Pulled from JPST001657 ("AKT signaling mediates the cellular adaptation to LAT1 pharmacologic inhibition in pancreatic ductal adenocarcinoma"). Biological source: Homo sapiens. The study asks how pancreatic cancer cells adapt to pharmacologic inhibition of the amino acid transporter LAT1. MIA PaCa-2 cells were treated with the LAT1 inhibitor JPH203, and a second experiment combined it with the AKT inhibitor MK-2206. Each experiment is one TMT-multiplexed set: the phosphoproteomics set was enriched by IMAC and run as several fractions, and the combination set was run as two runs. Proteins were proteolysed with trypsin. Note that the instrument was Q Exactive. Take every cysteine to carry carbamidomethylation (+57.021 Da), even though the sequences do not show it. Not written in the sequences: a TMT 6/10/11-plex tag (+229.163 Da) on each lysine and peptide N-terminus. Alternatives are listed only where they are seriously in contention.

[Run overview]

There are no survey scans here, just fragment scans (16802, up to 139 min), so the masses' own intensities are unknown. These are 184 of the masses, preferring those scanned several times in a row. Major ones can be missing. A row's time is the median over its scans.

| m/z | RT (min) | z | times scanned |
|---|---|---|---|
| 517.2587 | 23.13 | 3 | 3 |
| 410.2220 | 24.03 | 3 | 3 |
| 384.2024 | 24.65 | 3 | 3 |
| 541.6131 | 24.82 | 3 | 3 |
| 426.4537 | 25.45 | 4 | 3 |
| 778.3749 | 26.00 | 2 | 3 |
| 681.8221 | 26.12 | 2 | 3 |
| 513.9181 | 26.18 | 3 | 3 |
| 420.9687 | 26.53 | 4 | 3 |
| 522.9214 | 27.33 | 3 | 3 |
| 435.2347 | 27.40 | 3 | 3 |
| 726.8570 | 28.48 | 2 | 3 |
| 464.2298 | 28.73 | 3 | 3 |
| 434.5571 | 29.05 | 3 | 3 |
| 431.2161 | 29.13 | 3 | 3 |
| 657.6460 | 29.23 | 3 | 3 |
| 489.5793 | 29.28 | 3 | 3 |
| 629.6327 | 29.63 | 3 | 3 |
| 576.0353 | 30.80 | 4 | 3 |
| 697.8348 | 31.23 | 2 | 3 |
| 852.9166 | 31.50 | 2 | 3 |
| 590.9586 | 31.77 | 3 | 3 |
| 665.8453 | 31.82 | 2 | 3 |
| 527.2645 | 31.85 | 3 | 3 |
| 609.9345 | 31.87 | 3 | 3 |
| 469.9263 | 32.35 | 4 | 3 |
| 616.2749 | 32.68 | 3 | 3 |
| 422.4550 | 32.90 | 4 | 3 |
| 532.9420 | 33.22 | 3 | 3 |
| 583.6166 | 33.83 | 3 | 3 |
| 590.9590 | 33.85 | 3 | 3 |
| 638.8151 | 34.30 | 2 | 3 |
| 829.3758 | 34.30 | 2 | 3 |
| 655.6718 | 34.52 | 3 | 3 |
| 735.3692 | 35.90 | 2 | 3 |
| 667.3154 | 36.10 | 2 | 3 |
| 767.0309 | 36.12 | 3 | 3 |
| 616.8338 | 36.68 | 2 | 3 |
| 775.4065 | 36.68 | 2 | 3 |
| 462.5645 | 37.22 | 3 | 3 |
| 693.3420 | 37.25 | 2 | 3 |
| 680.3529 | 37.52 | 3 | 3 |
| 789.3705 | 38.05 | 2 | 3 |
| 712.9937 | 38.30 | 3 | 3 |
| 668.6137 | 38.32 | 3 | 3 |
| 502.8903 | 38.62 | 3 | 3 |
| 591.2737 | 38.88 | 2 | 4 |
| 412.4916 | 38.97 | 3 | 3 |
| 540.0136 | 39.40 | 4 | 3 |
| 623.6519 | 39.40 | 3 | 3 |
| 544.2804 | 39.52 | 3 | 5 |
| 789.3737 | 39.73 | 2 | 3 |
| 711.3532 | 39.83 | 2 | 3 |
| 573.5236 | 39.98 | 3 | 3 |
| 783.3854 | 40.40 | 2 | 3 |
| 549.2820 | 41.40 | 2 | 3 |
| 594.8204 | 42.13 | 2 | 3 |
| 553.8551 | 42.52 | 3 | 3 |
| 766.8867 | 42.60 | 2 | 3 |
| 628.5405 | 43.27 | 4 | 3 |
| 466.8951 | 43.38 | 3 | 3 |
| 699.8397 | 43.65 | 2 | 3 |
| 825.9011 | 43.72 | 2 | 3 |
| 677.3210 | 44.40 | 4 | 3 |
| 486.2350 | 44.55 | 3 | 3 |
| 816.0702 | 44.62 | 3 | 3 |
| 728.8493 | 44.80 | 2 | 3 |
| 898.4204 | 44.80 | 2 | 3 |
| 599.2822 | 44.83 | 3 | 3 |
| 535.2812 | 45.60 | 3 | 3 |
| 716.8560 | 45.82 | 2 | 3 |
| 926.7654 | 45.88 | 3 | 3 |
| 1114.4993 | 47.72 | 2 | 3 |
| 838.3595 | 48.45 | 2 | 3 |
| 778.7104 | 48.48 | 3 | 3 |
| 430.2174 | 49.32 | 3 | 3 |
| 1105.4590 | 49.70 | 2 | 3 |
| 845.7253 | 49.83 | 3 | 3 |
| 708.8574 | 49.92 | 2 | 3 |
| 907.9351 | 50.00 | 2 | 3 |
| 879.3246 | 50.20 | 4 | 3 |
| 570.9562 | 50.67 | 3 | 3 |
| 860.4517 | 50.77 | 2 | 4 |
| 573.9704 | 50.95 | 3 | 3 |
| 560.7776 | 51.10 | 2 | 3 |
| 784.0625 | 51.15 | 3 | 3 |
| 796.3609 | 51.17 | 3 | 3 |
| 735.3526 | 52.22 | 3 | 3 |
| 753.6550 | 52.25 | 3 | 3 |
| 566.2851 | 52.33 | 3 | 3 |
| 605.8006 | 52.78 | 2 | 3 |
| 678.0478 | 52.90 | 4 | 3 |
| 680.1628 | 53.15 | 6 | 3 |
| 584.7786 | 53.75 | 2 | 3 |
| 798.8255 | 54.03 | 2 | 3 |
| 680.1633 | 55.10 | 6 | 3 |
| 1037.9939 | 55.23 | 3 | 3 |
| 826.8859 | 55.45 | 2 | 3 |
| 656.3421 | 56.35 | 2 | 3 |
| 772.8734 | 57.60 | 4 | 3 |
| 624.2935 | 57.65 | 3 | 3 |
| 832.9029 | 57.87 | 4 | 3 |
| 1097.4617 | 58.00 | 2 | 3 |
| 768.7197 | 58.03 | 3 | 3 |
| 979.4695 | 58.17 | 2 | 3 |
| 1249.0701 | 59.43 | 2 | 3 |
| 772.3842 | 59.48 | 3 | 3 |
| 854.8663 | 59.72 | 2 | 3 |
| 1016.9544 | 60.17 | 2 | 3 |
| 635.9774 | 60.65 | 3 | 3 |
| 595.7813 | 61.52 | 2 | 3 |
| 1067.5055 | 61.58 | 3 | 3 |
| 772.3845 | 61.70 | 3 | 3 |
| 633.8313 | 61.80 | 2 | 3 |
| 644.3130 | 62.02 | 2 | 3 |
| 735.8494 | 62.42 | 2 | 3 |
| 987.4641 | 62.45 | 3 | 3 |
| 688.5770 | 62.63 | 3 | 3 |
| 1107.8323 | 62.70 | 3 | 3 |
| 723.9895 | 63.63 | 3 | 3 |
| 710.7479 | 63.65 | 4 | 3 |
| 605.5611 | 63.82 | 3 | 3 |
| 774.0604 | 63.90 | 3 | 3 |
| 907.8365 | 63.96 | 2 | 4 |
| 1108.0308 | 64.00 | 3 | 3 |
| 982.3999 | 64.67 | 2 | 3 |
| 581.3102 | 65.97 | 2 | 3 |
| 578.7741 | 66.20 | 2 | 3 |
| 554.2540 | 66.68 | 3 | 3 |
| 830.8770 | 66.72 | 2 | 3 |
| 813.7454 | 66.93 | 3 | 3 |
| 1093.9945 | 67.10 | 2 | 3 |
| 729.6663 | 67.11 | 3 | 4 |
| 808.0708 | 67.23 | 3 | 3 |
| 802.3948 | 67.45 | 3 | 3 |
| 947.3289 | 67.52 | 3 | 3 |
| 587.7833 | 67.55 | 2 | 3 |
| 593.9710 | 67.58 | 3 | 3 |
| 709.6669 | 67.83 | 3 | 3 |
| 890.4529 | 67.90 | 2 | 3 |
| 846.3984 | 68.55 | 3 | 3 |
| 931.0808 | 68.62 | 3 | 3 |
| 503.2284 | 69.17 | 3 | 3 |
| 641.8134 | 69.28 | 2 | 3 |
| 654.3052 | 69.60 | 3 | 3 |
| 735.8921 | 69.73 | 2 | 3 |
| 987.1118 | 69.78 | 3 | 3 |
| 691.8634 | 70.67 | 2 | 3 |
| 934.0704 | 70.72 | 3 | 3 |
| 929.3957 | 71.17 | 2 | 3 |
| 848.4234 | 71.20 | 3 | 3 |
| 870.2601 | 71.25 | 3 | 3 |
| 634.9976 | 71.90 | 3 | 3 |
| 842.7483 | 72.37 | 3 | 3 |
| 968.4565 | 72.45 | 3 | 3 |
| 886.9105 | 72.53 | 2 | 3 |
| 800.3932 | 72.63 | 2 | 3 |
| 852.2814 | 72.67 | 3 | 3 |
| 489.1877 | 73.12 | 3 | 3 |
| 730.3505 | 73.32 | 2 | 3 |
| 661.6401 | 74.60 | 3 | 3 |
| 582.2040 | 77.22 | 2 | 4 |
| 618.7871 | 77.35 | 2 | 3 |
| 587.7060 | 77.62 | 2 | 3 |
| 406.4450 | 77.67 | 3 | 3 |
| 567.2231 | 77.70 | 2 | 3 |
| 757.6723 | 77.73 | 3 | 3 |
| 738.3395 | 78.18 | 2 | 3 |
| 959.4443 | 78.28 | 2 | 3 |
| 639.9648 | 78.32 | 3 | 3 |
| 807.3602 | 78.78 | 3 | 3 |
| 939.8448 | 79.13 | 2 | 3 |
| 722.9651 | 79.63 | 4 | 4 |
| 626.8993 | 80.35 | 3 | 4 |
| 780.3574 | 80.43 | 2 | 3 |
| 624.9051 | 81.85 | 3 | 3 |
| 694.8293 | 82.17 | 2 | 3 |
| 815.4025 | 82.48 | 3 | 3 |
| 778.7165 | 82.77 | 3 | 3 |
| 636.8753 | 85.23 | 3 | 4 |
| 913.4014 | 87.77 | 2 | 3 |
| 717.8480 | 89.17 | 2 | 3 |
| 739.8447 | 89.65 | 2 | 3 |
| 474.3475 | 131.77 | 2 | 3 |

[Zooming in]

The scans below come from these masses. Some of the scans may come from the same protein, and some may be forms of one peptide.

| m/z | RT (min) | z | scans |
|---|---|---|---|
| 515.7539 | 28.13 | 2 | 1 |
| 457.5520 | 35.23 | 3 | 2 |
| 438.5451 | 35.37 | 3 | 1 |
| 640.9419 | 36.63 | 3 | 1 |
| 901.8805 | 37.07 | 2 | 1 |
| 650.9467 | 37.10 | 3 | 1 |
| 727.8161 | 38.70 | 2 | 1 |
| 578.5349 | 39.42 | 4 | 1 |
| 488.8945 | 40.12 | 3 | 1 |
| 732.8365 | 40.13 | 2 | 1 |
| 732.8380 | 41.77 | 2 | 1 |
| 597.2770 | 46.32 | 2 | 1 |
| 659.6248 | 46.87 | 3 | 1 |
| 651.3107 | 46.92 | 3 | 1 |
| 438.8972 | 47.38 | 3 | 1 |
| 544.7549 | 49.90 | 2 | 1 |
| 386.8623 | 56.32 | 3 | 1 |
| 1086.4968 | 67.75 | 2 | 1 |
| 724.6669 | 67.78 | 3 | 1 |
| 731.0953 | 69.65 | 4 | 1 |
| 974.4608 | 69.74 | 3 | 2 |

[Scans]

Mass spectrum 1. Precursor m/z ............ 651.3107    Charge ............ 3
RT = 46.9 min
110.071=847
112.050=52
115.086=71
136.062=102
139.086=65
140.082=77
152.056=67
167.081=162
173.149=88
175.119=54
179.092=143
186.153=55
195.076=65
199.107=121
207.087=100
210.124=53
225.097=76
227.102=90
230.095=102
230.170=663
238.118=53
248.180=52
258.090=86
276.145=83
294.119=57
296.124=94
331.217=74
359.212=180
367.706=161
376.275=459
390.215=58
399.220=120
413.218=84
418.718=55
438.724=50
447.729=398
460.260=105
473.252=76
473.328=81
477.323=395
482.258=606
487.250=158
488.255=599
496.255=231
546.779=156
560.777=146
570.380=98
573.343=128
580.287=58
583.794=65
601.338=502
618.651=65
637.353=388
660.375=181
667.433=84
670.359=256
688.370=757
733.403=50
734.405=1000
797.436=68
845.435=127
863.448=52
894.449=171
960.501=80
Peak labels: y(1) = 376.275 | y(2) = 477.323 | y(3) = 637.353 | y(4) = 734.405 | y(4)++ = 367.706 | y(5) = 863.448 | y(6) = 960.501 | b(1) = 359.212 | b(2) = 488.255 | b(3) = 601.338 | b(4) = 688.370 | b(5)++ = 413.218 | y(5)-H2O = 845.435 | y(8)-H3PO4++ = 583.794 | b(4)-H2O = 670.359 | b(6)-H3PO4 = 894.449 | b(6)-H3PO4++ = 447.729 | b(7)-H3PO4++ = 496.255 | b(8)-H3PO4++ = 560.777 | a(1) = 331.217 | a(2) = 460.260 | a(3) = 573.343 | a(4) = 660.375 | p-H3PO4+++ = 618.651 | internal PE-CO = 199.107 | internal SH-H2O = 207.087 | internal SH = 225.097 | internal PE = 227.102 | internal PC-CO = 230.095 | internal PC = 258.090 | H immonium = 110.071 | tag ion = 230.170
Suggested sequence: EELSHS[Phospho]PEPCTK
Estimated confidence: 99%
Runners-up: nothing close
From: Lysine-specific demethylase 5C (KDM5C, P41229)

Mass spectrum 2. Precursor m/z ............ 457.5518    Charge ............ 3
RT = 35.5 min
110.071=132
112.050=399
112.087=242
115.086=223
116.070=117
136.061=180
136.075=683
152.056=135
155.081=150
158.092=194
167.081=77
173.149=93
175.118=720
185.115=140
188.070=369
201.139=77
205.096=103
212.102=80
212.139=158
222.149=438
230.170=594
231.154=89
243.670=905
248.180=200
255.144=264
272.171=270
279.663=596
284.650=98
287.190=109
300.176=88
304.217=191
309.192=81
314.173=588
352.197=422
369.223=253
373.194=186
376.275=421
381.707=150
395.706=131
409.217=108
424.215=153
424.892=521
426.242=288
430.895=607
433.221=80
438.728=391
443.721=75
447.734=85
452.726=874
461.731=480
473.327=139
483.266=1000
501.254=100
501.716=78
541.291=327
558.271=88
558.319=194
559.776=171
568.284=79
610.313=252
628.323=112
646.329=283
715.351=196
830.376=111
Peak labels: y(1) = 175.118 | y(2) = 272.171 | y(3) = 369.223 | y(3)++ = 185.115 | y(4) = 426.242 | y(5) = 483.266 | y(6) = 646.329 | b(1) = 287.190 | b(2)++ = 222.149 | b(3) = 558.319 | b(3)++ = 279.663 | b(7)++ = 501.716 | y(1)-NH3 = 158.092 | y(2)-NH3 = 255.144 | y(3)-NH3 = 352.197 | y(4)-NH3 = 409.217 | y(7)-H3PO4 = 715.351 | y(8)-H3PO4 = 830.376 | b(3)-NH3 = 541.291 | b(4)-H3PO4++ = 314.173 | b(5)-H3PO4++ = 395.706 | b(6)-H3PO4++ = 424.215 | b(7)-H3PO4++ = 452.726 | b(8)-H3PO4++ = 501.254 | p-H3PO4+++ = 424.892 | internal GP = 155.081 | internal GGP = 212.102 | R-NH3 immonium = 112.087 | Y immonium = 136.075 | tag ion = 230.170
Suggested sequence: GRDS[Phospho]YGGPPR
Estimated confidence: 99%
Runners-up: nothing close
From: RNA-binding motif protein, X chromosome (RBMX, P38159) (or a close relative)

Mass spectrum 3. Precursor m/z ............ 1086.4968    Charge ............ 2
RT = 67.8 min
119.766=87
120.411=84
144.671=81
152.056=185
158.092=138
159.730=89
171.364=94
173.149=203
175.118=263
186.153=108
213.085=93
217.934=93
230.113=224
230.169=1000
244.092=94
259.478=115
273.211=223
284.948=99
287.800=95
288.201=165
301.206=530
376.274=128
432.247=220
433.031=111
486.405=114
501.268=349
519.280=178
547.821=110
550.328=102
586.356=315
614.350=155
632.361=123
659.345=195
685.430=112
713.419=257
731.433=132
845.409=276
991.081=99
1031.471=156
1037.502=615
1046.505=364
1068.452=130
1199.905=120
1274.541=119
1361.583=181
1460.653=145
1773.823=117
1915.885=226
Peak labels: y(1) = 175.118 | y(2) = 288.201 | y(5) = 659.345 | y(7) = 845.409 | y(9) = 1031.471 | b(1) = 301.206 | b(2) = 432.247 | b(3) = 519.280 | b(4) = 632.361 | b(5) = 731.433 | y(1)-NH3 = 158.092 | b(3)-H2O = 501.268 | b(4)-H2O = 614.350 | b(5)-H2O = 713.419 | a(1) = 273.211 | p-H3PO4++ = 1037.502 | internal NE = 244.092 | tag ion = 230.169
Suggested sequence: AMSLVS[Phospho]NEGEGEQNEIR
Estimated confidence: 50%
Runners-up: AMS[Phospho]LVSNEGEGEQNEIR (45%)
From: Inositol 1,4,5-trisphosphate-gated calcium channel ITPR3 (ITPR3, Q14573)

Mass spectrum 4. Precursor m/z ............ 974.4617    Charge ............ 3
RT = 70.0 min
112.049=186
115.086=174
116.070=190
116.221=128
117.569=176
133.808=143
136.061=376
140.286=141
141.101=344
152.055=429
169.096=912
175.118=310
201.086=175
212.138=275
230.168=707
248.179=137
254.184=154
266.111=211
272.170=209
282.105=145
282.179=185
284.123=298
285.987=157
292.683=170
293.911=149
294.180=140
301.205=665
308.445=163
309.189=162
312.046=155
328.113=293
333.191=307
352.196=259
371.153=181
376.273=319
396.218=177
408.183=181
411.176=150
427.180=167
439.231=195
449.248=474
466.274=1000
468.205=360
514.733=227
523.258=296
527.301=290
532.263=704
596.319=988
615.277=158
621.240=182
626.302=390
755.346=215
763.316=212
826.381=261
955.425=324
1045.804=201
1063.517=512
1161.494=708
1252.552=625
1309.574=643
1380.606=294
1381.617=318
Peak labels: y(1) = 175.118 | y(2) = 272.170 | y(4) = 466.274 | y(5) = 626.302 | y(6) = 755.346 | y(7) = 826.381 | y(8) = 955.425 | y(11) = 1252.552 | y(12) = 1309.574 | y(13) = 1380.606 | b(1) = 301.205 | b(3) = 527.301 | b(9) = 1161.494 | y(3)-NH3 = 352.196 | y(4)-NH3 = 449.248 | b(4)-H3PO4 = 596.319 | b(9)-H3PO4 = 1063.517 | internal PA-CO = 141.101 | internal PA = 169.096 | internal AE = 201.086 | internal PAL = 282.179 | internal ADP = 284.123 | internal PSAD = 371.153 | internal PAEE = 427.180 | internal PPSAD = 468.205 | tag ion = 230.168 | y(13) isotope = 1381.617
Suggested sequence: APES[Phospho]PPSADPALVAGPAEEAECPPPR
Estimated confidence: 98%
Runners-up: nothing close
From: DNA-directed RNA polymerase II subunit GRINL1A, isoforms 4/5 (POLR2M, Q6EEV4)

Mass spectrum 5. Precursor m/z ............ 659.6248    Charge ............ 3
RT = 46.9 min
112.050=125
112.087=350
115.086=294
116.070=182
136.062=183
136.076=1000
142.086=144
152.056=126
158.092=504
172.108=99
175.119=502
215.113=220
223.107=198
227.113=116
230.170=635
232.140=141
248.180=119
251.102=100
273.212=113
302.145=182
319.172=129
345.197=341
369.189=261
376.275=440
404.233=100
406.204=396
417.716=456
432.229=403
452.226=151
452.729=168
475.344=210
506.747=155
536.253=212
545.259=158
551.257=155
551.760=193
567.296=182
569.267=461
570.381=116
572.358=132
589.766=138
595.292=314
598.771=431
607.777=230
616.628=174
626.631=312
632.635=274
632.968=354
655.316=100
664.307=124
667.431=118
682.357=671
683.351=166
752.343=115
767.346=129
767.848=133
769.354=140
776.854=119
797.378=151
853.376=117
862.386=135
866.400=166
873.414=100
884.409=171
Peak labels: y(1) = 175.119 | y(2) = 232.140 | y(3) = 319.172 | y(4) = 406.204 | y(5) = 569.267 | y(6) = 682.357 | y(7) = 797.378 | b(1) = 345.197 | b(2) = 432.229 | b(3) = 595.292 | b(5) = 769.354 | b(7)++ = 506.747 | y(1)-NH3 = 158.092 | y(2)-NH3 = 215.113 | y(3)-NH3 = 302.145 | y(5)-H2O = 551.257 | y(8)-H3PO4 = 866.400 | y(14)-H3PO4++ = 767.346 | b(4)-H2O = 664.307 | b(9)-H3PO4++ = 598.771 | b(10)-H3PO4++ = 655.316 | a(2) = 404.233 | a(3) = 567.296 | p-H3PO4+++ = 626.631 | internal SY-CO = 223.107 | internal SY = 251.102 | R-NH3 immonium = 112.087 | Y immonium = 136.076 | tag ion = 230.170 | y(14)-H3PO4++ isotope = 767.848
Suggested sequence: DSYSSSRS[Phospho]DLYSSGR via the M+1 peak
Estimated confidence: 55%
Runners-up: DSYSSS[Phospho]RSDLYSSGR via the M+1 peak (25%); DSYS[Phospho]SSRSDLYSSGR via the M+1 peak (10%)
From: RNA-binding motif protein, X chromosome (RBMX, P38159)

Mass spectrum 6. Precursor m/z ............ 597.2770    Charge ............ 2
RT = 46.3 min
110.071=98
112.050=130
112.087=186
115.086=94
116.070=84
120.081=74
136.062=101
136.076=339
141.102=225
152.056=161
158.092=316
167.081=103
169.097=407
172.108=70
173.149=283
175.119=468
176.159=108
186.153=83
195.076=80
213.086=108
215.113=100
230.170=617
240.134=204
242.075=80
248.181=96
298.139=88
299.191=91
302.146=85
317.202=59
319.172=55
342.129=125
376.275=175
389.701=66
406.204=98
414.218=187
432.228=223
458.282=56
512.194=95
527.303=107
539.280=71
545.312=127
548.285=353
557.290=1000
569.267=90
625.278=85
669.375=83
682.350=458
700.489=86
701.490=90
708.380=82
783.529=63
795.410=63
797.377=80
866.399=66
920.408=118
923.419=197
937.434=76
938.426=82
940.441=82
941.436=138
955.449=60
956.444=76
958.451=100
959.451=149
Peak labels: y(1) = 175.119 | y(3) = 319.172 | y(4) = 406.204 | y(5) = 569.267 | y(6) = 682.350 | y(7) = 797.377 | b(2) = 512.194 | b(3) = 625.278 | y(1)-NH3 = 158.092 | y(2)-NH3 = 215.113 | y(3)-NH3 = 302.146 | b(2)-H3PO4 = 414.218 | b(3)-H3PO4 = 527.303 | p-H3PO4++ = 548.285 | R-NH3 immonium = 112.087 | Y immonium = 136.076 | tag ion = 230.170
Suggested sequence: S[Phospho]DLYSSGR
Estimated confidence: 90%
Runners-up: nothing close
From: RNA-binding motif protein, X chromosome (RBMX, P38159)

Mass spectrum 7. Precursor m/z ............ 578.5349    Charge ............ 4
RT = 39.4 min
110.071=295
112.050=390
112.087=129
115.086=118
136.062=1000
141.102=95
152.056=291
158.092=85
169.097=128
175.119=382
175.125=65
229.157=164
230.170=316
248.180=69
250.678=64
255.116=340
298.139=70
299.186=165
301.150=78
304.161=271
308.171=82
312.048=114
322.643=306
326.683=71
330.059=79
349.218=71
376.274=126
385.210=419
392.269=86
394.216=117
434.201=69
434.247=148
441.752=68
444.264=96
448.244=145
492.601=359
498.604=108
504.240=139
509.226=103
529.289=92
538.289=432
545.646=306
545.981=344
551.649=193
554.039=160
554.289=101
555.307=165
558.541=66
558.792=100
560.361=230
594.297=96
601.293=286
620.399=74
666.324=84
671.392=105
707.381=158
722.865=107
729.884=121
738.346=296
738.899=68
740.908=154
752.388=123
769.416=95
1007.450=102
Peak labels: y(1) = 175.119 | y(2) = 304.161 | y(4) = 504.240 | y(5) = 601.293 | y(5)++ = 301.150 | y(6) = 738.346 | y(9) = 1007.450 | y(12)++ = 666.324 | y(13)++ = 722.865 | b(2)++ = 229.157 | b(6)++ = 434.201 | y(1)-NH3 = 158.092 | b(4)-H3PO4++ = 299.186 | b(6)-H3PO4 = 769.416 | b(6)-H3PO4++ = 385.210 | b(7)-H3PO4++ = 441.752 | p-H3PO4++++ = 554.039 | internal PAE = 298.139 | internal PARPGD = 594.297 | H immonium = 110.071 | R-NH3 immonium = 112.087 | tag ion = 230.170 | p-H3PO4++++ isotope = 554.289
Suggested sequence: ARAS[Phospho]GDLPARPGDHPAEER
Estimated confidence: 99%
Runners-up: nothing close
From: Isoform 2 of F-box only protein 44 (FBXO44, Q9H4M3-2)

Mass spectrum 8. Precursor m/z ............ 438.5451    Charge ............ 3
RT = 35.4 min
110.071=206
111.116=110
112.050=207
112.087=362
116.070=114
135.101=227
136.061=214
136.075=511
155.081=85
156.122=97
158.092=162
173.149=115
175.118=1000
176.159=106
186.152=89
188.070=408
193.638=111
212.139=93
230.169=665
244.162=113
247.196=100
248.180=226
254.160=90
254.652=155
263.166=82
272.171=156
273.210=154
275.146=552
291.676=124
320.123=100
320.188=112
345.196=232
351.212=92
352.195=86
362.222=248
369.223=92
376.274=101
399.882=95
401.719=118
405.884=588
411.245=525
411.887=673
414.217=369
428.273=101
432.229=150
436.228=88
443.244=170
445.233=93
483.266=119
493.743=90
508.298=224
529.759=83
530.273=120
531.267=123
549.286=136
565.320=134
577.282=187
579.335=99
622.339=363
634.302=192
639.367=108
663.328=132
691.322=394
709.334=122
Peak labels: y(1) = 175.118 | y(3) = 428.273 | y(4)++ = 263.166 | y(5)++ = 291.676 | y(6) = 639.367 | y(6)++ = 320.188 | y(7)++ = 401.719 | b(1) = 345.196 | y(1)-NH3 = 158.092 | y(3)-NH3 = 411.245 | y(4)-NH3 = 508.298 | y(4)-NH3++ = 254.652 | y(5)-NH3 = 565.320 | y(6)-NH3 = 622.339 | y(8)-H3PO4++ = 436.228 | b(2)-H3PO4 = 414.217 | b(3)-H3PO4 = 577.282 | b(4)-H3PO4 = 634.302 | b(5)-H3PO4 = 691.322 | p-H3PO4+++ = 405.884 | internal GP = 155.081 | internal PR = 254.160 | internal PPR = 351.212 | R-NH3 immonium = 112.087 | Y immonium = 136.075 | tag ion = 230.169
Suggested sequence: DS[Phospho]YGGPPRR
Estimated confidence: 99%
Runners-up: nothing close
From: RNA-binding motif protein, X chromosome (RBMX, P38159) (or a close relative)

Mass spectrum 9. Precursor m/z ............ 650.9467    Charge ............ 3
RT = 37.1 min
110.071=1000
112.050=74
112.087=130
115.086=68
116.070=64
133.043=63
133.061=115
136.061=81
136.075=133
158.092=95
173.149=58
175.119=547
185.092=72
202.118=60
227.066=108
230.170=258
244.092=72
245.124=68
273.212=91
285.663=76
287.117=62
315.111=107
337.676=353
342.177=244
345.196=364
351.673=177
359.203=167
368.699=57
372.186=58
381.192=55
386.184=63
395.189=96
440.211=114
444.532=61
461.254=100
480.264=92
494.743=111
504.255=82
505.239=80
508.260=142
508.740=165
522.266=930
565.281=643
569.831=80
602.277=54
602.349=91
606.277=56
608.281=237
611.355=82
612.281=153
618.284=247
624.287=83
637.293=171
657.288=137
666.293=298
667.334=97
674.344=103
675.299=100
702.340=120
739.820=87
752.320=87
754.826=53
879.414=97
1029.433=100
Peak labels: y(1) = 175.119 | y(3) = 359.203 | y(4) = 522.266 | y(5) = 637.293 | y(6) = 752.320 | b(1) = 345.196 | b(2) = 508.260 | b(3) = 565.281 | b(4) = 702.340 | b(4)++ = 351.673 | y(1)-NH3 = 158.092 | y(2)-NH3 = 245.124 | y(3)-NH3 = 342.177 | y(4)-H2O = 504.255 | y(4)-NH3 = 505.239 | y(13)-H3PO4++ = 754.826 | b(5)-H3PO4++ = 386.184 | b(10)-H3PO4++ = 666.293 | a(2) = 480.264 | a(4) = 674.344 | p-H3PO4+++ = 618.284 | internal PS = 185.092 | H immonium = 110.071 | R-NH3 immonium = 112.087 | Y immonium = 136.075 | tag ion = 230.170
Suggested sequence: DYGHS[Phospho]SSRDDYPSR
Estimated confidence: 45%
Runners-up: DYGHSS[Phospho]SRDDYPSR (25%); DYGHSSS[Phospho]RDDYPSR (25%)
From: RNA-binding motif protein, X chromosome (RBMX, P38159) (or a close relative)

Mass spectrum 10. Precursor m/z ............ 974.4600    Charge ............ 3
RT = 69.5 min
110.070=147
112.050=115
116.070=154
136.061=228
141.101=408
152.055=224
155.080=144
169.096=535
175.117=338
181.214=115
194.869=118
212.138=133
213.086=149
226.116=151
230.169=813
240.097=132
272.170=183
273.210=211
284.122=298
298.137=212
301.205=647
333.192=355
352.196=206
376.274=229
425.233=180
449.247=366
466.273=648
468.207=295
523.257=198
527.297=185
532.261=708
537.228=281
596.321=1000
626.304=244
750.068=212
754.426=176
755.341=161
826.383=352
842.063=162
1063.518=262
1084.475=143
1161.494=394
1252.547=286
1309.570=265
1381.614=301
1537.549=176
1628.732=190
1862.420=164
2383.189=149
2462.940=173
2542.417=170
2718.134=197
Same precursor as scan 4. The peaks in common include that scan's y(1), y(2), y(4), y(5), y(6), y(7), y(11) and y(12).
Peak labels: y(1) = 175.117 | y(2) = 272.170 | y(4) = 466.273 | y(5) = 626.304 | y(6) = 755.341 | y(7) = 826.383 | y(9) = 1084.475 | y(11) = 1252.547 | y(12) = 1309.570 | b(1) = 301.205 | b(3) = 527.297 | b(9) = 1161.494 | y(3)-NH3 = 352.196 | y(4)-NH3 = 449.247 | b(4)-H3PO4 = 596.321 | b(9)-H3PO4 = 1063.518 | a(1) = 273.210 | internal PA-CO = 141.101 | internal GP = 155.080 | internal PA = 169.096 | internal DP = 213.086 | internal AGP = 226.116 | internal ADP = 284.122 | internal PAE = 298.137 | internal PPSAD = 468.207 | tag ion = 230.169
Suggested sequence: APES[Phospho]PPSADPALVAGPAEEAECPPPR
Estimated confidence: 98%
Runners-up: nothing close
From: DNA-directed RNA polymerase II subunit GRINL1A, isoforms 4/5 (POLR2M, Q6EEV4)

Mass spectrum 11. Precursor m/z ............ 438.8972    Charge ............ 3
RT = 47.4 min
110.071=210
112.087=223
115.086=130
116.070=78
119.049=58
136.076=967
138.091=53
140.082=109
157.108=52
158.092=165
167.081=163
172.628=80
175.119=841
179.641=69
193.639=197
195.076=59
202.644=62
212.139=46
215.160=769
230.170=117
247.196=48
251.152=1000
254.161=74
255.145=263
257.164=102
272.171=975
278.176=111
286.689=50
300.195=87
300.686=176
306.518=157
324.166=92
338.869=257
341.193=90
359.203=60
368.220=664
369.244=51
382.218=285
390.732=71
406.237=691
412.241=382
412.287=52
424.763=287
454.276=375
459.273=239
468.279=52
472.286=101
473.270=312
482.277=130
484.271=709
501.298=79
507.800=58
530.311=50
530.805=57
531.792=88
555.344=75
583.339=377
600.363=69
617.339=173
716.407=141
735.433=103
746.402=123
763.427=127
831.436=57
Peak labels: y(1) = 175.119 | y(2) = 272.171 | b(1)++ = 193.639 | b(2) = 501.298 | b(2)++ = 251.152 | b(3) = 600.363 | b(3)++ = 300.686 | b(4) = 763.427 | b(4)++ = 382.218 | y(1)-H2O = 157.108 | y(1)-NH3 = 158.092 | y(2)-H2O = 254.161 | y(2)-NH3 = 255.145 | y(3)-H3PO4 = 341.193 | y(4)-H3PO4 = 454.276 | y(5)-H3PO4 = 617.339 | y(6)-H3PO4 = 716.407 | y(7)-H3PO4 = 831.436 | b(2)-NH3 = 484.271 | b(3)-NH3 = 583.339 | b(4)-NH3 = 746.402 | b(6)-H3PO4++ = 473.270 | a(4) = 735.433 | p-H3PO4+++ = 406.237 | R-NH3 immonium = 112.087 | Y immonium = 136.076 | tag ion = 230.170
Suggested sequence: RDVYLS[Phospho]PR
Estimated confidence: 99%
Runners-up: nothing close
From: RNA-binding motif protein, X chromosome (RBMX, P38159) (or a close relative)

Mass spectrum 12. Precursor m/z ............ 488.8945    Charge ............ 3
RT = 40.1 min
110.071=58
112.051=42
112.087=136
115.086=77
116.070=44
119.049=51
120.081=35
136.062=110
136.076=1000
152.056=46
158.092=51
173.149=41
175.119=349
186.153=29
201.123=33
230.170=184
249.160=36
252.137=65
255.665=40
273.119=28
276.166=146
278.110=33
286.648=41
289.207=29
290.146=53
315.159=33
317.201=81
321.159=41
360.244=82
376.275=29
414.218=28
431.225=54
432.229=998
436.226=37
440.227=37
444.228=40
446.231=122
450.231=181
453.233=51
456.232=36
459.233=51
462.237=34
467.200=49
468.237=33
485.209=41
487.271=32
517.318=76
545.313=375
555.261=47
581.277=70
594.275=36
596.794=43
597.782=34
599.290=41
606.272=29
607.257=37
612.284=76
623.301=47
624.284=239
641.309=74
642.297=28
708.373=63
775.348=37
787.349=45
Peak labels: y(1) = 175.119 | y(2) = 290.146 | y(4)++ = 252.137 | b(1) = 317.201 | b(2) = 432.229 | b(3) = 545.313 | b(4) = 708.373 | y(1)-NH3 = 158.092 | y(2)-NH3 = 273.119 | y(5)-H3PO4++ = 286.648 | y(8)-H3PO4++ = 468.237 | b(2)-H2O = 414.218 | b(9)-H3PO4++ = 596.794 | a(1) = 289.207 | a(3) = 517.318 | p-H3PO4+++ = 456.232 | R-NH3 immonium = 112.087 | Y immonium = 136.076 | tag ion = 230.170
Suggested sequence: SDLYSS[Phospho]GRDR
Estimated confidence: 95%
Runners-up: nothing close
From: RNA-binding motif protein, X chromosome (RBMX, P38159)

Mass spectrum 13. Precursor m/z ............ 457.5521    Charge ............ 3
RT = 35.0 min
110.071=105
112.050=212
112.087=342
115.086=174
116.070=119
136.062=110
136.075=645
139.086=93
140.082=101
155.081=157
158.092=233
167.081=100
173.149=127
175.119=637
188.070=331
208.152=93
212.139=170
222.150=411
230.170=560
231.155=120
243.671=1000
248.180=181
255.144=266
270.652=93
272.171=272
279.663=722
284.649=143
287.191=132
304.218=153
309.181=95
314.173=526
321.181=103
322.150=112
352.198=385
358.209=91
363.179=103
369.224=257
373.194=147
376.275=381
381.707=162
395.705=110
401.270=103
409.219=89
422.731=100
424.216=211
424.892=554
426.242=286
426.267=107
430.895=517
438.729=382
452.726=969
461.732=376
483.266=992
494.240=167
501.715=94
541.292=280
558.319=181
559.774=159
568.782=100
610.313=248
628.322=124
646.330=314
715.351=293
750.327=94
Same precursor as scan 2. Shared peaks include scan 2's b(3)++, b(7)++, y(1), y(2), y(3), y(4), y(5) and y(6).
Peak labels: y(1) = 175.119 | y(2) = 272.171 | y(3) = 369.224 | y(4) = 426.242 | y(5) = 483.266 | y(6) = 646.330 | b(1) = 287.191 | b(2)++ = 222.150 | b(3) = 558.319 | b(3)++ = 279.663 | b(7)++ = 501.715 | y(1)-NH3 = 158.092 | y(2)-NH3 = 255.144 | y(3)-NH3 = 352.198 | y(4)-NH3 = 409.219 | y(7)-H3PO4 = 715.351 | b(2)-NH3 = 426.267 | b(3)-NH3 = 541.292 | b(4)-H3PO4++ = 314.173 | b(5)-H3PO4++ = 395.705 | b(6)-H3PO4++ = 424.216 | b(7)-H3PO4++ = 452.726 | p-H3PO4+++ = 424.892 | internal GP = 155.081 | R-NH3 immonium = 112.087 | Y immonium = 136.075 | tag ion = 230.170
Suggested sequence: GRDS[Phospho]YGGPPR
Estimated confidence: 99%
Runners-up: nothing close
From: RNA-binding motif protein, X chromosome (RBMX, P38159) (or a close relative)

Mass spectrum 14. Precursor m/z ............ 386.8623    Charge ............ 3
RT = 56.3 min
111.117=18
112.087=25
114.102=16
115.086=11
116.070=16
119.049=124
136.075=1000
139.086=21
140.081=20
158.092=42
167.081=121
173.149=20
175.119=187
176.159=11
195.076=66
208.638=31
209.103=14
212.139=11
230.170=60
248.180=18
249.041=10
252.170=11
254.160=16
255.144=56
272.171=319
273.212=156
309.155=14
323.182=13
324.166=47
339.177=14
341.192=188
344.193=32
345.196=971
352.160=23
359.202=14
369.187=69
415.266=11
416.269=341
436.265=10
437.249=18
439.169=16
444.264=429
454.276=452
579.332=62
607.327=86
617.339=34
Relative to scan 11, the neutral mass is about 156.10 Da lighter. Recurring here: that scan's y(1) and y(2). Shifted by that mass: scan 11's b(2) to 345.196 (b(1) here), b(3) to 444.264 (b(2) here), b(4) to 607.327 (b(3) here).
Peak labels: y(1) = 175.119 | y(2) = 272.171 | y(3) = 439.169 | b(1) = 345.196 | b(2) = 444.264 | b(3) = 607.327 | y(1)-NH3 = 158.092 | y(2)-H2O = 254.160 | y(2)-NH3 = 255.144 | y(3)-H3PO4 = 341.192 | y(4)-H3PO4 = 454.276 | y(5)-H3PO4 = 617.339 | a(2) = 416.269 | a(3) = 579.332 | R-NH3 immonium = 112.087 | Y immonium = 136.075 | tag ion = 230.170
Suggested sequence: DVYLS[Phospho]PR
Estimated confidence: 99%
Runners-up: nothing close
From: RNA-binding motif protein, X chromosome (RBMX, P38159) (or a close relative)

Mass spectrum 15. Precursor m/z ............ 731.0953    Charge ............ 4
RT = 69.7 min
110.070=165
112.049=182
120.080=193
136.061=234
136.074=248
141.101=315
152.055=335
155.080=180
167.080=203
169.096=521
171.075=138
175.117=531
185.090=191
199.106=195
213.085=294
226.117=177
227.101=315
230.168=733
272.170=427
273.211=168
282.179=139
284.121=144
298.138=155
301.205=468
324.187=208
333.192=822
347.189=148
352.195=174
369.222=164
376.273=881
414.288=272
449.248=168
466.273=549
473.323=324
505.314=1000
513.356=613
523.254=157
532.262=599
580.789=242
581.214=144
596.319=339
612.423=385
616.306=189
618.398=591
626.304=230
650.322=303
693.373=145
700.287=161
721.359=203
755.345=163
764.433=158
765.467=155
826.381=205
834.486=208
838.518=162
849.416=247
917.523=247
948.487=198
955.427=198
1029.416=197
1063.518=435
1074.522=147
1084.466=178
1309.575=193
The same neutral mass as scan 10, at another charge and at about the same time. Shared peaks include scan 10's y(1), y(2), y(4), y(5), y(6), y(7), y(9) and y(12).
Peak labels: y(1) = 175.117 | y(2) = 272.170 | y(3) = 369.222 | y(4) = 466.273 | y(5) = 626.304 | y(6) = 755.345 | y(7) = 826.381 | y(8) = 955.427 | y(9) = 1084.466 | y(12) = 1309.575 | b(1) = 301.205 | y(3)-NH3 = 352.195 | y(4)-NH3 = 449.248 | b(4)-H3PO4 = 596.319 | b(5)-H3PO4 = 693.373 | b(8)-H3PO4 = 948.487 | b(9)-H3PO4 = 1063.518 | a(1) = 273.211 | internal AGP = 226.117 | internal PAL = 282.179 | internal ADP = 284.121 | internal PAE = 298.138 | tag ion = 230.168
Suggested sequence: APES[Phospho]PPSADPALVAGPAEEAECPPPR
Estimated confidence: 98%
Runners-up: nothing close
From: DNA-directed RNA polymerase II subunit GRINL1A, isoforms 4/5 (POLR2M, Q6EEV4)

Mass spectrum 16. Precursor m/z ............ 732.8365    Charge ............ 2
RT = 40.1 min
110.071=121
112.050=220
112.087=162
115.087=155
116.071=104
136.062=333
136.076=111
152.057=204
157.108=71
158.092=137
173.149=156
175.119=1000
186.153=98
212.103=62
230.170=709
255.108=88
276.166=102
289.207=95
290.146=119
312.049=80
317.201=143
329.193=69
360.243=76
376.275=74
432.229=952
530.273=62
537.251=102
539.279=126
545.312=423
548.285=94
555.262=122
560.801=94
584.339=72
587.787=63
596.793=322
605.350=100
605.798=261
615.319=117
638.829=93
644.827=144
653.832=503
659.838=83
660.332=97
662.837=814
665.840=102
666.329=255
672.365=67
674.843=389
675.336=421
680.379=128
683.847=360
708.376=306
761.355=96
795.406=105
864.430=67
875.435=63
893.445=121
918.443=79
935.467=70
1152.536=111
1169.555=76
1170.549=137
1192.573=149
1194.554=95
The same neutral mass as scan 12, in a different charge state and at about the same time. The peaks in common include scan 12's b(1), b(2), b(3), b(4), y(1) and y(2).
Peak labels: y(1) = 175.119 | y(2) = 290.146 | b(1) = 317.201 | b(2) = 432.229 | b(3) = 545.312 | b(4) = 708.376 | b(5) = 795.406 | y(1)-H2O = 157.108 | y(1)-NH3 = 158.092 | y(8)-H3PO4 = 935.467 | b(6)-H3PO4 = 864.430 | b(8)-H3PO4++ = 539.279 | b(9)-H3PO4 = 1192.573 | b(9)-H3PO4++ = 596.793 | a(1) = 289.207 | a(4) = 680.379 | p-H3PO4++ = 683.847 | R-NH3 immonium = 112.087 | Y immonium = 136.076 | tag ion = 230.170
Suggested sequence: SDLYSS[Phospho]GRDR
Estimated confidence: 95%
Runners-up: nothing close
From: RNA-binding motif protein, X chromosome (RBMX, P38159)

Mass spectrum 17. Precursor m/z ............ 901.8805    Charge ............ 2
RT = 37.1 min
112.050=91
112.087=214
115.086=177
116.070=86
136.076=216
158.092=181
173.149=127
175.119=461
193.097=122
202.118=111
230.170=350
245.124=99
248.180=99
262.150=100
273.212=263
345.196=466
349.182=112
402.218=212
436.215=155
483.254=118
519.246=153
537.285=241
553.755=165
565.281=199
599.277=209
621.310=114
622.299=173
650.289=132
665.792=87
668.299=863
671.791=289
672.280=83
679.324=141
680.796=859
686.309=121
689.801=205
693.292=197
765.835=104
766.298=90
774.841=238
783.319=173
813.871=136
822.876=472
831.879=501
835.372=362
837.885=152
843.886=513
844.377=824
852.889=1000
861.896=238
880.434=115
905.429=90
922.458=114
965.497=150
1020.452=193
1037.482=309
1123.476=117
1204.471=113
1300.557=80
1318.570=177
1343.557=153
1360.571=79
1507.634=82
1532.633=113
Peak labels: y(1) = 175.119 | y(2) = 262.150 | y(3) = 349.182 | y(4) = 436.215 | y(5) = 599.277 | b(1) = 345.196 | b(2) = 402.218 | b(3) = 565.281 | b(4) = 622.299 | b(5) = 679.324 | b(7) = 922.458 | b(8) = 1037.482 | b(8)++ = 519.246 | b(9) = 1204.471 | y(1)-NH3 = 158.092 | y(2)-NH3 = 245.124 | y(6)-H3PO4 = 668.299 | y(7)-H3PO4 = 783.319 | y(13)-H3PO4++ = 680.796 | b(7)-NH3 = 905.429 | b(8)-NH3 = 1020.452 | b(9)-H3PO4++ = 553.755 | b(13)-H3PO4++ = 765.835 | a(3) = 537.285 | p-H3PO4++ = 852.889 | R-NH3 immonium = 112.087 | Y immonium = 136.076 | tag ion = 230.170
Suggested sequence: DGYGGSRDS[Phospho]YSSSR
Estimated confidence: 99%
Runners-up: nothing close
From: RNA-binding motif protein, X chromosome (RBMX, P38159) (or a close relative)

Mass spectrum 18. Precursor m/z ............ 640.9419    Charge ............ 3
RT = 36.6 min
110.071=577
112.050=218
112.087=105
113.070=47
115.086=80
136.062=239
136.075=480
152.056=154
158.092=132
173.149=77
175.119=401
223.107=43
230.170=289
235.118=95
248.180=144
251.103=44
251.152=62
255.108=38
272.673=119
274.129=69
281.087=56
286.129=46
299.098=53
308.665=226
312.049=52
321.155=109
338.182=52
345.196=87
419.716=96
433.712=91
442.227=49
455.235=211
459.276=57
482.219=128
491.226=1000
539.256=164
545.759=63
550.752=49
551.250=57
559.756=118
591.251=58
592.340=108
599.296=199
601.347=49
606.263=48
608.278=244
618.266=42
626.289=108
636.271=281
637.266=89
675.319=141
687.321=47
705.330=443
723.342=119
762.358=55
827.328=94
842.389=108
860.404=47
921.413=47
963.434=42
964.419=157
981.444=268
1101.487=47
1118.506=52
Peak labels: y(1) = 175.119 | y(2) = 338.182 | y(5) = 539.256 | b(1) = 345.196 | b(2)++ = 251.152 | b(3)++ = 308.665 | b(5)++ = 433.712 | b(6) = 981.444 | b(6)++ = 491.226 | b(7) = 1118.506 | b(7)++ = 559.756 | b(8)++ = 608.278 | y(1)-NH3 = 158.092 | y(2)-NH3 = 321.155 | y(7)-H3PO4 = 705.330 | y(8)-H3PO4 = 842.389 | b(3)-NH3 = 599.296 | b(4)-NH3 = 762.358 | b(6)-H2O = 963.434 | b(6)-NH3 = 964.419 | b(6)-H2O++ = 482.219 | b(7)-NH3 = 1101.487 | b(7)-H2O++ = 550.752 | internal YS-CO = 223.107 | internal HP = 235.118 | internal YS = 251.103 | H immonium = 110.071 | R-NH3 immonium = 112.087 | Y immonium = 136.075 | tag ion = 230.170 | b(7)-H2O++ isotope = 551.250
Suggested sequence: DRDYSDHPS[Phospho]GGSYR
Estimated confidence: 98%
Runners-up: nothing close
From: RNA-binding motif protein, X chromosome (RBMX, P38159) (or a close relative)

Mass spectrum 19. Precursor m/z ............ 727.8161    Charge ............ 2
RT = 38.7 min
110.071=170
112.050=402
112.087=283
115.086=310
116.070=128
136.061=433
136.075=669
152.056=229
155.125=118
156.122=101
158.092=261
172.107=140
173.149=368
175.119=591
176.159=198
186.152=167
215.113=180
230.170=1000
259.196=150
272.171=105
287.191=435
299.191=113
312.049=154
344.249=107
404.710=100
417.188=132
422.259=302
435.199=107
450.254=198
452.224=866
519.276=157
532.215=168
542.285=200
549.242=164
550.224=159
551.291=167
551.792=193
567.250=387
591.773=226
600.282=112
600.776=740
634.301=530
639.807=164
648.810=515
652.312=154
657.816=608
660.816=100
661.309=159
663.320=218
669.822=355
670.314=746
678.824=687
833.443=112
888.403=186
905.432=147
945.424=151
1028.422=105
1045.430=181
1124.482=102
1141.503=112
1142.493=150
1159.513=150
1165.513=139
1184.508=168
Peak labels: y(1) = 175.119 | y(4) = 452.224 | y(5) = 567.250 | b(1) = 287.191 | b(2) = 450.254 | y(1)-NH3 = 158.092 | y(2)-NH3 = 215.113 | y(4)-NH3 = 435.199 | y(5)-H2O = 549.242 | y(5)-NH3 = 550.224 | b(3)-H3PO4 = 519.276 | b(4)-H3PO4 = 634.301 | b(6)-H3PO4 = 905.432 | b(9)-H3PO4++ = 591.773 | a(1) = 259.196 | a(2) = 422.259 | p-H3PO4++ = 678.824 | R-NH3 immonium = 112.087 | Y immonium = 136.075 | tag ion = 230.170
Suggested sequence: GYS[Phospho]DRDGYGR
Estimated confidence: 99%
Runners-up: nothing close
From: RNA-binding motif protein, X chromosome (RBMX, P38159)

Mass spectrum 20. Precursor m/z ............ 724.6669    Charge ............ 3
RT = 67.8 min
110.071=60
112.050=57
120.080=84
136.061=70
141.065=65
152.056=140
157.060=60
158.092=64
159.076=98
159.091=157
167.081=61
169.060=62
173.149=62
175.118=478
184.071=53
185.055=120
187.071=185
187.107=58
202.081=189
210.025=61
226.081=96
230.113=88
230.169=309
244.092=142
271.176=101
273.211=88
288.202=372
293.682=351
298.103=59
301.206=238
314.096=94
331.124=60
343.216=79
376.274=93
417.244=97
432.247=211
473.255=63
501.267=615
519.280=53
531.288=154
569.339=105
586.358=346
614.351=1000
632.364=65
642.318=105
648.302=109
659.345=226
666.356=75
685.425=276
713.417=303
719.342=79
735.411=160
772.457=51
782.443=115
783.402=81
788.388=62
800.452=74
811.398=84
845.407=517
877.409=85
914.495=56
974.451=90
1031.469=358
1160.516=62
Peak labels: y(1) = 175.118 | y(2) = 288.202 | y(3) = 417.244 | y(4) = 531.288 | y(5) = 659.345 | y(6) = 788.388 | y(7) = 845.407 | y(8) = 974.451 | y(9) = 1031.469 | y(10) = 1160.516 | b(1) = 301.206 | b(2) = 432.247 | b(5) = 811.398 | y(1)-NH3 = 158.092 | y(2)-NH3 = 271.176 | y(5)-NH3 = 642.318 | b(3)-H3PO4 = 501.267 | b(4)-H3PO4 = 614.351 | b(5)-H3PO4 = 713.417 | b(6)-H3PO4 = 800.452 | b(7)-H3PO4 = 914.495 | a(1) = 273.211 | a(5) = 783.402 | internal EG-CO = 159.076 | internal EG-H2O = 169.060 | internal SN-H2O = 184.071 | internal EG = 187.071 | internal VS = 187.107 | internal SN = 202.081 | internal NE-H2O = 226.081 | internal NE = 244.092 | internal SNE = 331.124 | tag ion = 230.169
Suggested sequence: AMS[Phospho]LVSNEGEGEQNEIR
Estimated confidence: 95%
Runners-up: nothing close
From: Inositol 1,4,5-trisphosphate-gated calcium channel ITPR3 (ITPR3, Q14573)

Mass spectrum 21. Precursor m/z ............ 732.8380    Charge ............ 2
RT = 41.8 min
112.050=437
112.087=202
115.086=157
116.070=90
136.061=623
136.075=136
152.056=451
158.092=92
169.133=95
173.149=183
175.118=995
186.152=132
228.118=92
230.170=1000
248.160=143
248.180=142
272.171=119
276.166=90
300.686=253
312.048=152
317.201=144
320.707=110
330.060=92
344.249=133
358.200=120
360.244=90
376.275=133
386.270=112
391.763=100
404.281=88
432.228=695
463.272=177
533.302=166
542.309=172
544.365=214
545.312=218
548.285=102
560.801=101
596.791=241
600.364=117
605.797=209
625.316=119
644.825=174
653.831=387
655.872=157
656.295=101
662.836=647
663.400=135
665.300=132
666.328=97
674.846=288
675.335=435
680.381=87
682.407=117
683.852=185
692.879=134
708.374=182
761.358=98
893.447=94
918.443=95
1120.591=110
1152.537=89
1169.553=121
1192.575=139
The same neutral mass as scan 12, at another charge, but 2 min later. Recurring here: that scan's b(1), b(2), b(3), b(4) and y(1).
Peak labels: y(1) = 175.118 | b(1) = 317.201 | b(2) = 432.228 | b(3) = 545.312 | b(4) = 708.374 | y(1)-NH3 = 158.092 | b(9)-H3PO4 = 1192.575 | b(9)-H3PO4++ = 596.791 | a(4) = 680.381 | p-H3PO4++ = 683.852 | R-NH3 immonium = 112.087 | Y immonium = 136.075 | tag ion = 230.170
Suggested sequence: SDLYSS[Phospho]GRDR
Estimated confidence: 60%
Runners-up: SDLYS[Phospho]SGRDR (40%)
From: RNA-binding motif protein, X chromosome (RBMX, P38159)

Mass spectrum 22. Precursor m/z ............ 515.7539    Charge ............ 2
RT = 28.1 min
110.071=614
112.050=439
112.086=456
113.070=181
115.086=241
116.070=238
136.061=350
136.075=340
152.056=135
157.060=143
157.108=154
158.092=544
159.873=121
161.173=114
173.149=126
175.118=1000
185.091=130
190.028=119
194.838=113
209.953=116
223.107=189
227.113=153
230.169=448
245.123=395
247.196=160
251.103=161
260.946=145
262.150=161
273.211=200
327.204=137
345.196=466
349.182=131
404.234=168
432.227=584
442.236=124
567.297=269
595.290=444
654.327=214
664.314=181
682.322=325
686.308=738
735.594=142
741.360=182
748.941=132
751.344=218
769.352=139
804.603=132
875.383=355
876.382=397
Against scan 17, this peptide measures about 772.25 Da lighter. Recurring here: scan 17's b(1), y(1), y(2) and y(3). Shifted by that mass: that scan's b(9) to 432.227 (b(2) here).
Peak labels: y(1) = 175.118 | y(2) = 262.150 | y(3) = 349.182 | y(6) = 686.308 | b(1) = 345.196 | b(2) = 432.227 | b(3) = 595.290 | b(4) = 682.322 | b(5) = 769.352 | y(1)-H2O = 157.108 | y(1)-NH3 = 158.092 | y(2)-NH3 = 245.123 | b(4)-H2O = 664.314 | b(5)-H2O = 751.344 | a(2) = 404.234 | a(3) = 567.297 | a(4) = 654.327 | a(5) = 741.360 | internal SY-CO = 223.107 | internal SY = 251.103 | R-NH3 immonium = 112.086 | Y immonium = 136.075 | tag ion = 230.169
Suggested sequence: DSYSSSR
Estimated confidence: 99%
Runners-up: nothing close
From: RNA-binding motif protein, X chromosome (RBMX, P38159) (or a close relative)

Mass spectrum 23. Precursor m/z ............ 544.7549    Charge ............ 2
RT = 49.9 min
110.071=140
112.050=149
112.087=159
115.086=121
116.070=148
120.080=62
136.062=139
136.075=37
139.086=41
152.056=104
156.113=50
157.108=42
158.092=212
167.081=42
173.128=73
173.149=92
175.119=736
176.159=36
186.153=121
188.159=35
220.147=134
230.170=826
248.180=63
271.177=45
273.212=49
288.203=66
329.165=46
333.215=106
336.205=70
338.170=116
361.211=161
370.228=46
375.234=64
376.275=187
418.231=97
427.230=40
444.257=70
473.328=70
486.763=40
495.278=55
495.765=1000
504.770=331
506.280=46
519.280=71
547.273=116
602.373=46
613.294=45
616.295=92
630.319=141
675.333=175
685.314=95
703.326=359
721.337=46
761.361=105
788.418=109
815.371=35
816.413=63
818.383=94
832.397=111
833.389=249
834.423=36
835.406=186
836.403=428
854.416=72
Peak labels: y(1) = 175.119 | y(2) = 288.203 | y(3) = 375.234 | b(1) = 361.211 | b(2) = 418.231 | b(3) = 547.273 | y(1)-H2O = 157.108 | y(1)-NH3 = 158.092 | y(2)-NH3 = 271.177 | y(4)-H3PO4 = 444.257 | y(6)-H3PO4 = 630.319 | b(4)-H3PO4 = 616.295 | b(5)-H3PO4 = 703.326 | b(6)-H3PO4 = 816.413 | a(1) = 333.215 | a(3) = 519.280 | p-H3PO4++ = 495.765 | R-NH3 immonium = 112.087 | tag ion = 230.170
Suggested sequence: MGES[Phospho]SLR
Estimated confidence: 90%
Runners-up: MGESS[Phospho]LR (5%)
From: SWI/SNF-related matrix-associated actin-dependent regulator of chromatin subfamily A member 5 (SMARCA5, O60264) (or a close relative)

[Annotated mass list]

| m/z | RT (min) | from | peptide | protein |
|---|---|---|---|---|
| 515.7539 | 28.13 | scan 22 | DSYSSSR | RBMX (or a close relative) |
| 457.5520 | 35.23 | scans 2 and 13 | GRDS[Phospho]YGGPPR | RBMX (or a close relative) |
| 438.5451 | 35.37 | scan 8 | DS[Phospho]YGGPPRR | RBMX (or a close relative) |
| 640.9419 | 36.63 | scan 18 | DRDYSDHPS[Phospho]GGSYR | RBMX (or a close relative) |
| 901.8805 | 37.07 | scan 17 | DGYGGSRDS[Phospho]YSSSR | RBMX (or a close relative) |
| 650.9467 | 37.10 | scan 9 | DYGHS[Phospho]SSRDDYPSR (site uncertain) | RBMX (or a close relative) |
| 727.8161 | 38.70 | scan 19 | GYS[Phospho]DRDGYGR | RBMX |
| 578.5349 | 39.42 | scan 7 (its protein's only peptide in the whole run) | ARAS[Phospho]GDLPARPGDHPAEER | FBXO44 (rests on one peptide) |
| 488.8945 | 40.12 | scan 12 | SDLYSS[Phospho]GRDR | RBMX |
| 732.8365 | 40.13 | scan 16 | SDLYSS[Phospho]GRDR | RBMX |
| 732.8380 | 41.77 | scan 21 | SDLYSS[Phospho]GRDR (site uncertain) | RBMX |
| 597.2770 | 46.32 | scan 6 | S[Phospho]DLYSSGR | RBMX |
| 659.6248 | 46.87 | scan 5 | DSYSSSRS[Phospho]DLYSSGR via the M+1 peak (site uncertain) | RBMX |
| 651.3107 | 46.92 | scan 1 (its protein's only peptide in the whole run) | EELSHS[Phospho]PEPCTK | KDM5C (rests on one peptide) |
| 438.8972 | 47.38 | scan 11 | RDVYLS[Phospho]PR | RBMX (or a close relative) |
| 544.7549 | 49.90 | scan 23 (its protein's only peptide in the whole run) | MGES[Phospho]SLR (site uncertain) | SMARCA5 (or a close relative) (rests on one peptide) |
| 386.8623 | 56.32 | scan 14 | DVYLS[Phospho]PR | RBMX (or a close relative) |
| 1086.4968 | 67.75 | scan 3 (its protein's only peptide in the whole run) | AMSLVS[Phospho]NEGEGEQNEIR (site uncertain) | ITPR3 (rests on one peptide) |
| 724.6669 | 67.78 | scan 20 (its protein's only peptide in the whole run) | AMS[Phospho]LVSNEGEGEQNEIR | ITPR3 (rests on one peptide) |
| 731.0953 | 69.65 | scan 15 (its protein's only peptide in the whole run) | APES[Phospho]PPSADPALVAGPAEEAECPPPR | POLR2M (rests on one peptide) |
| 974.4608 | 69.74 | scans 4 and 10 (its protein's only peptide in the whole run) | APES[Phospho]PPSADPALVAGPAEEAECPPPR | POLR2M (rests on one peptide) |

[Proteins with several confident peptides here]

- Scans 2, 5, 6, 8, 9, 11, 12, 13, 14, 16, 17, 18, 19, 21 and 22: 12 peptides of RNA-binding motif protein, X chromosome (RBMX, P38159). These scans cover residues 186-196, 203-210, 245-282 and 318-341 of its 391 residues. 8 of the peptides could also come from a close relative.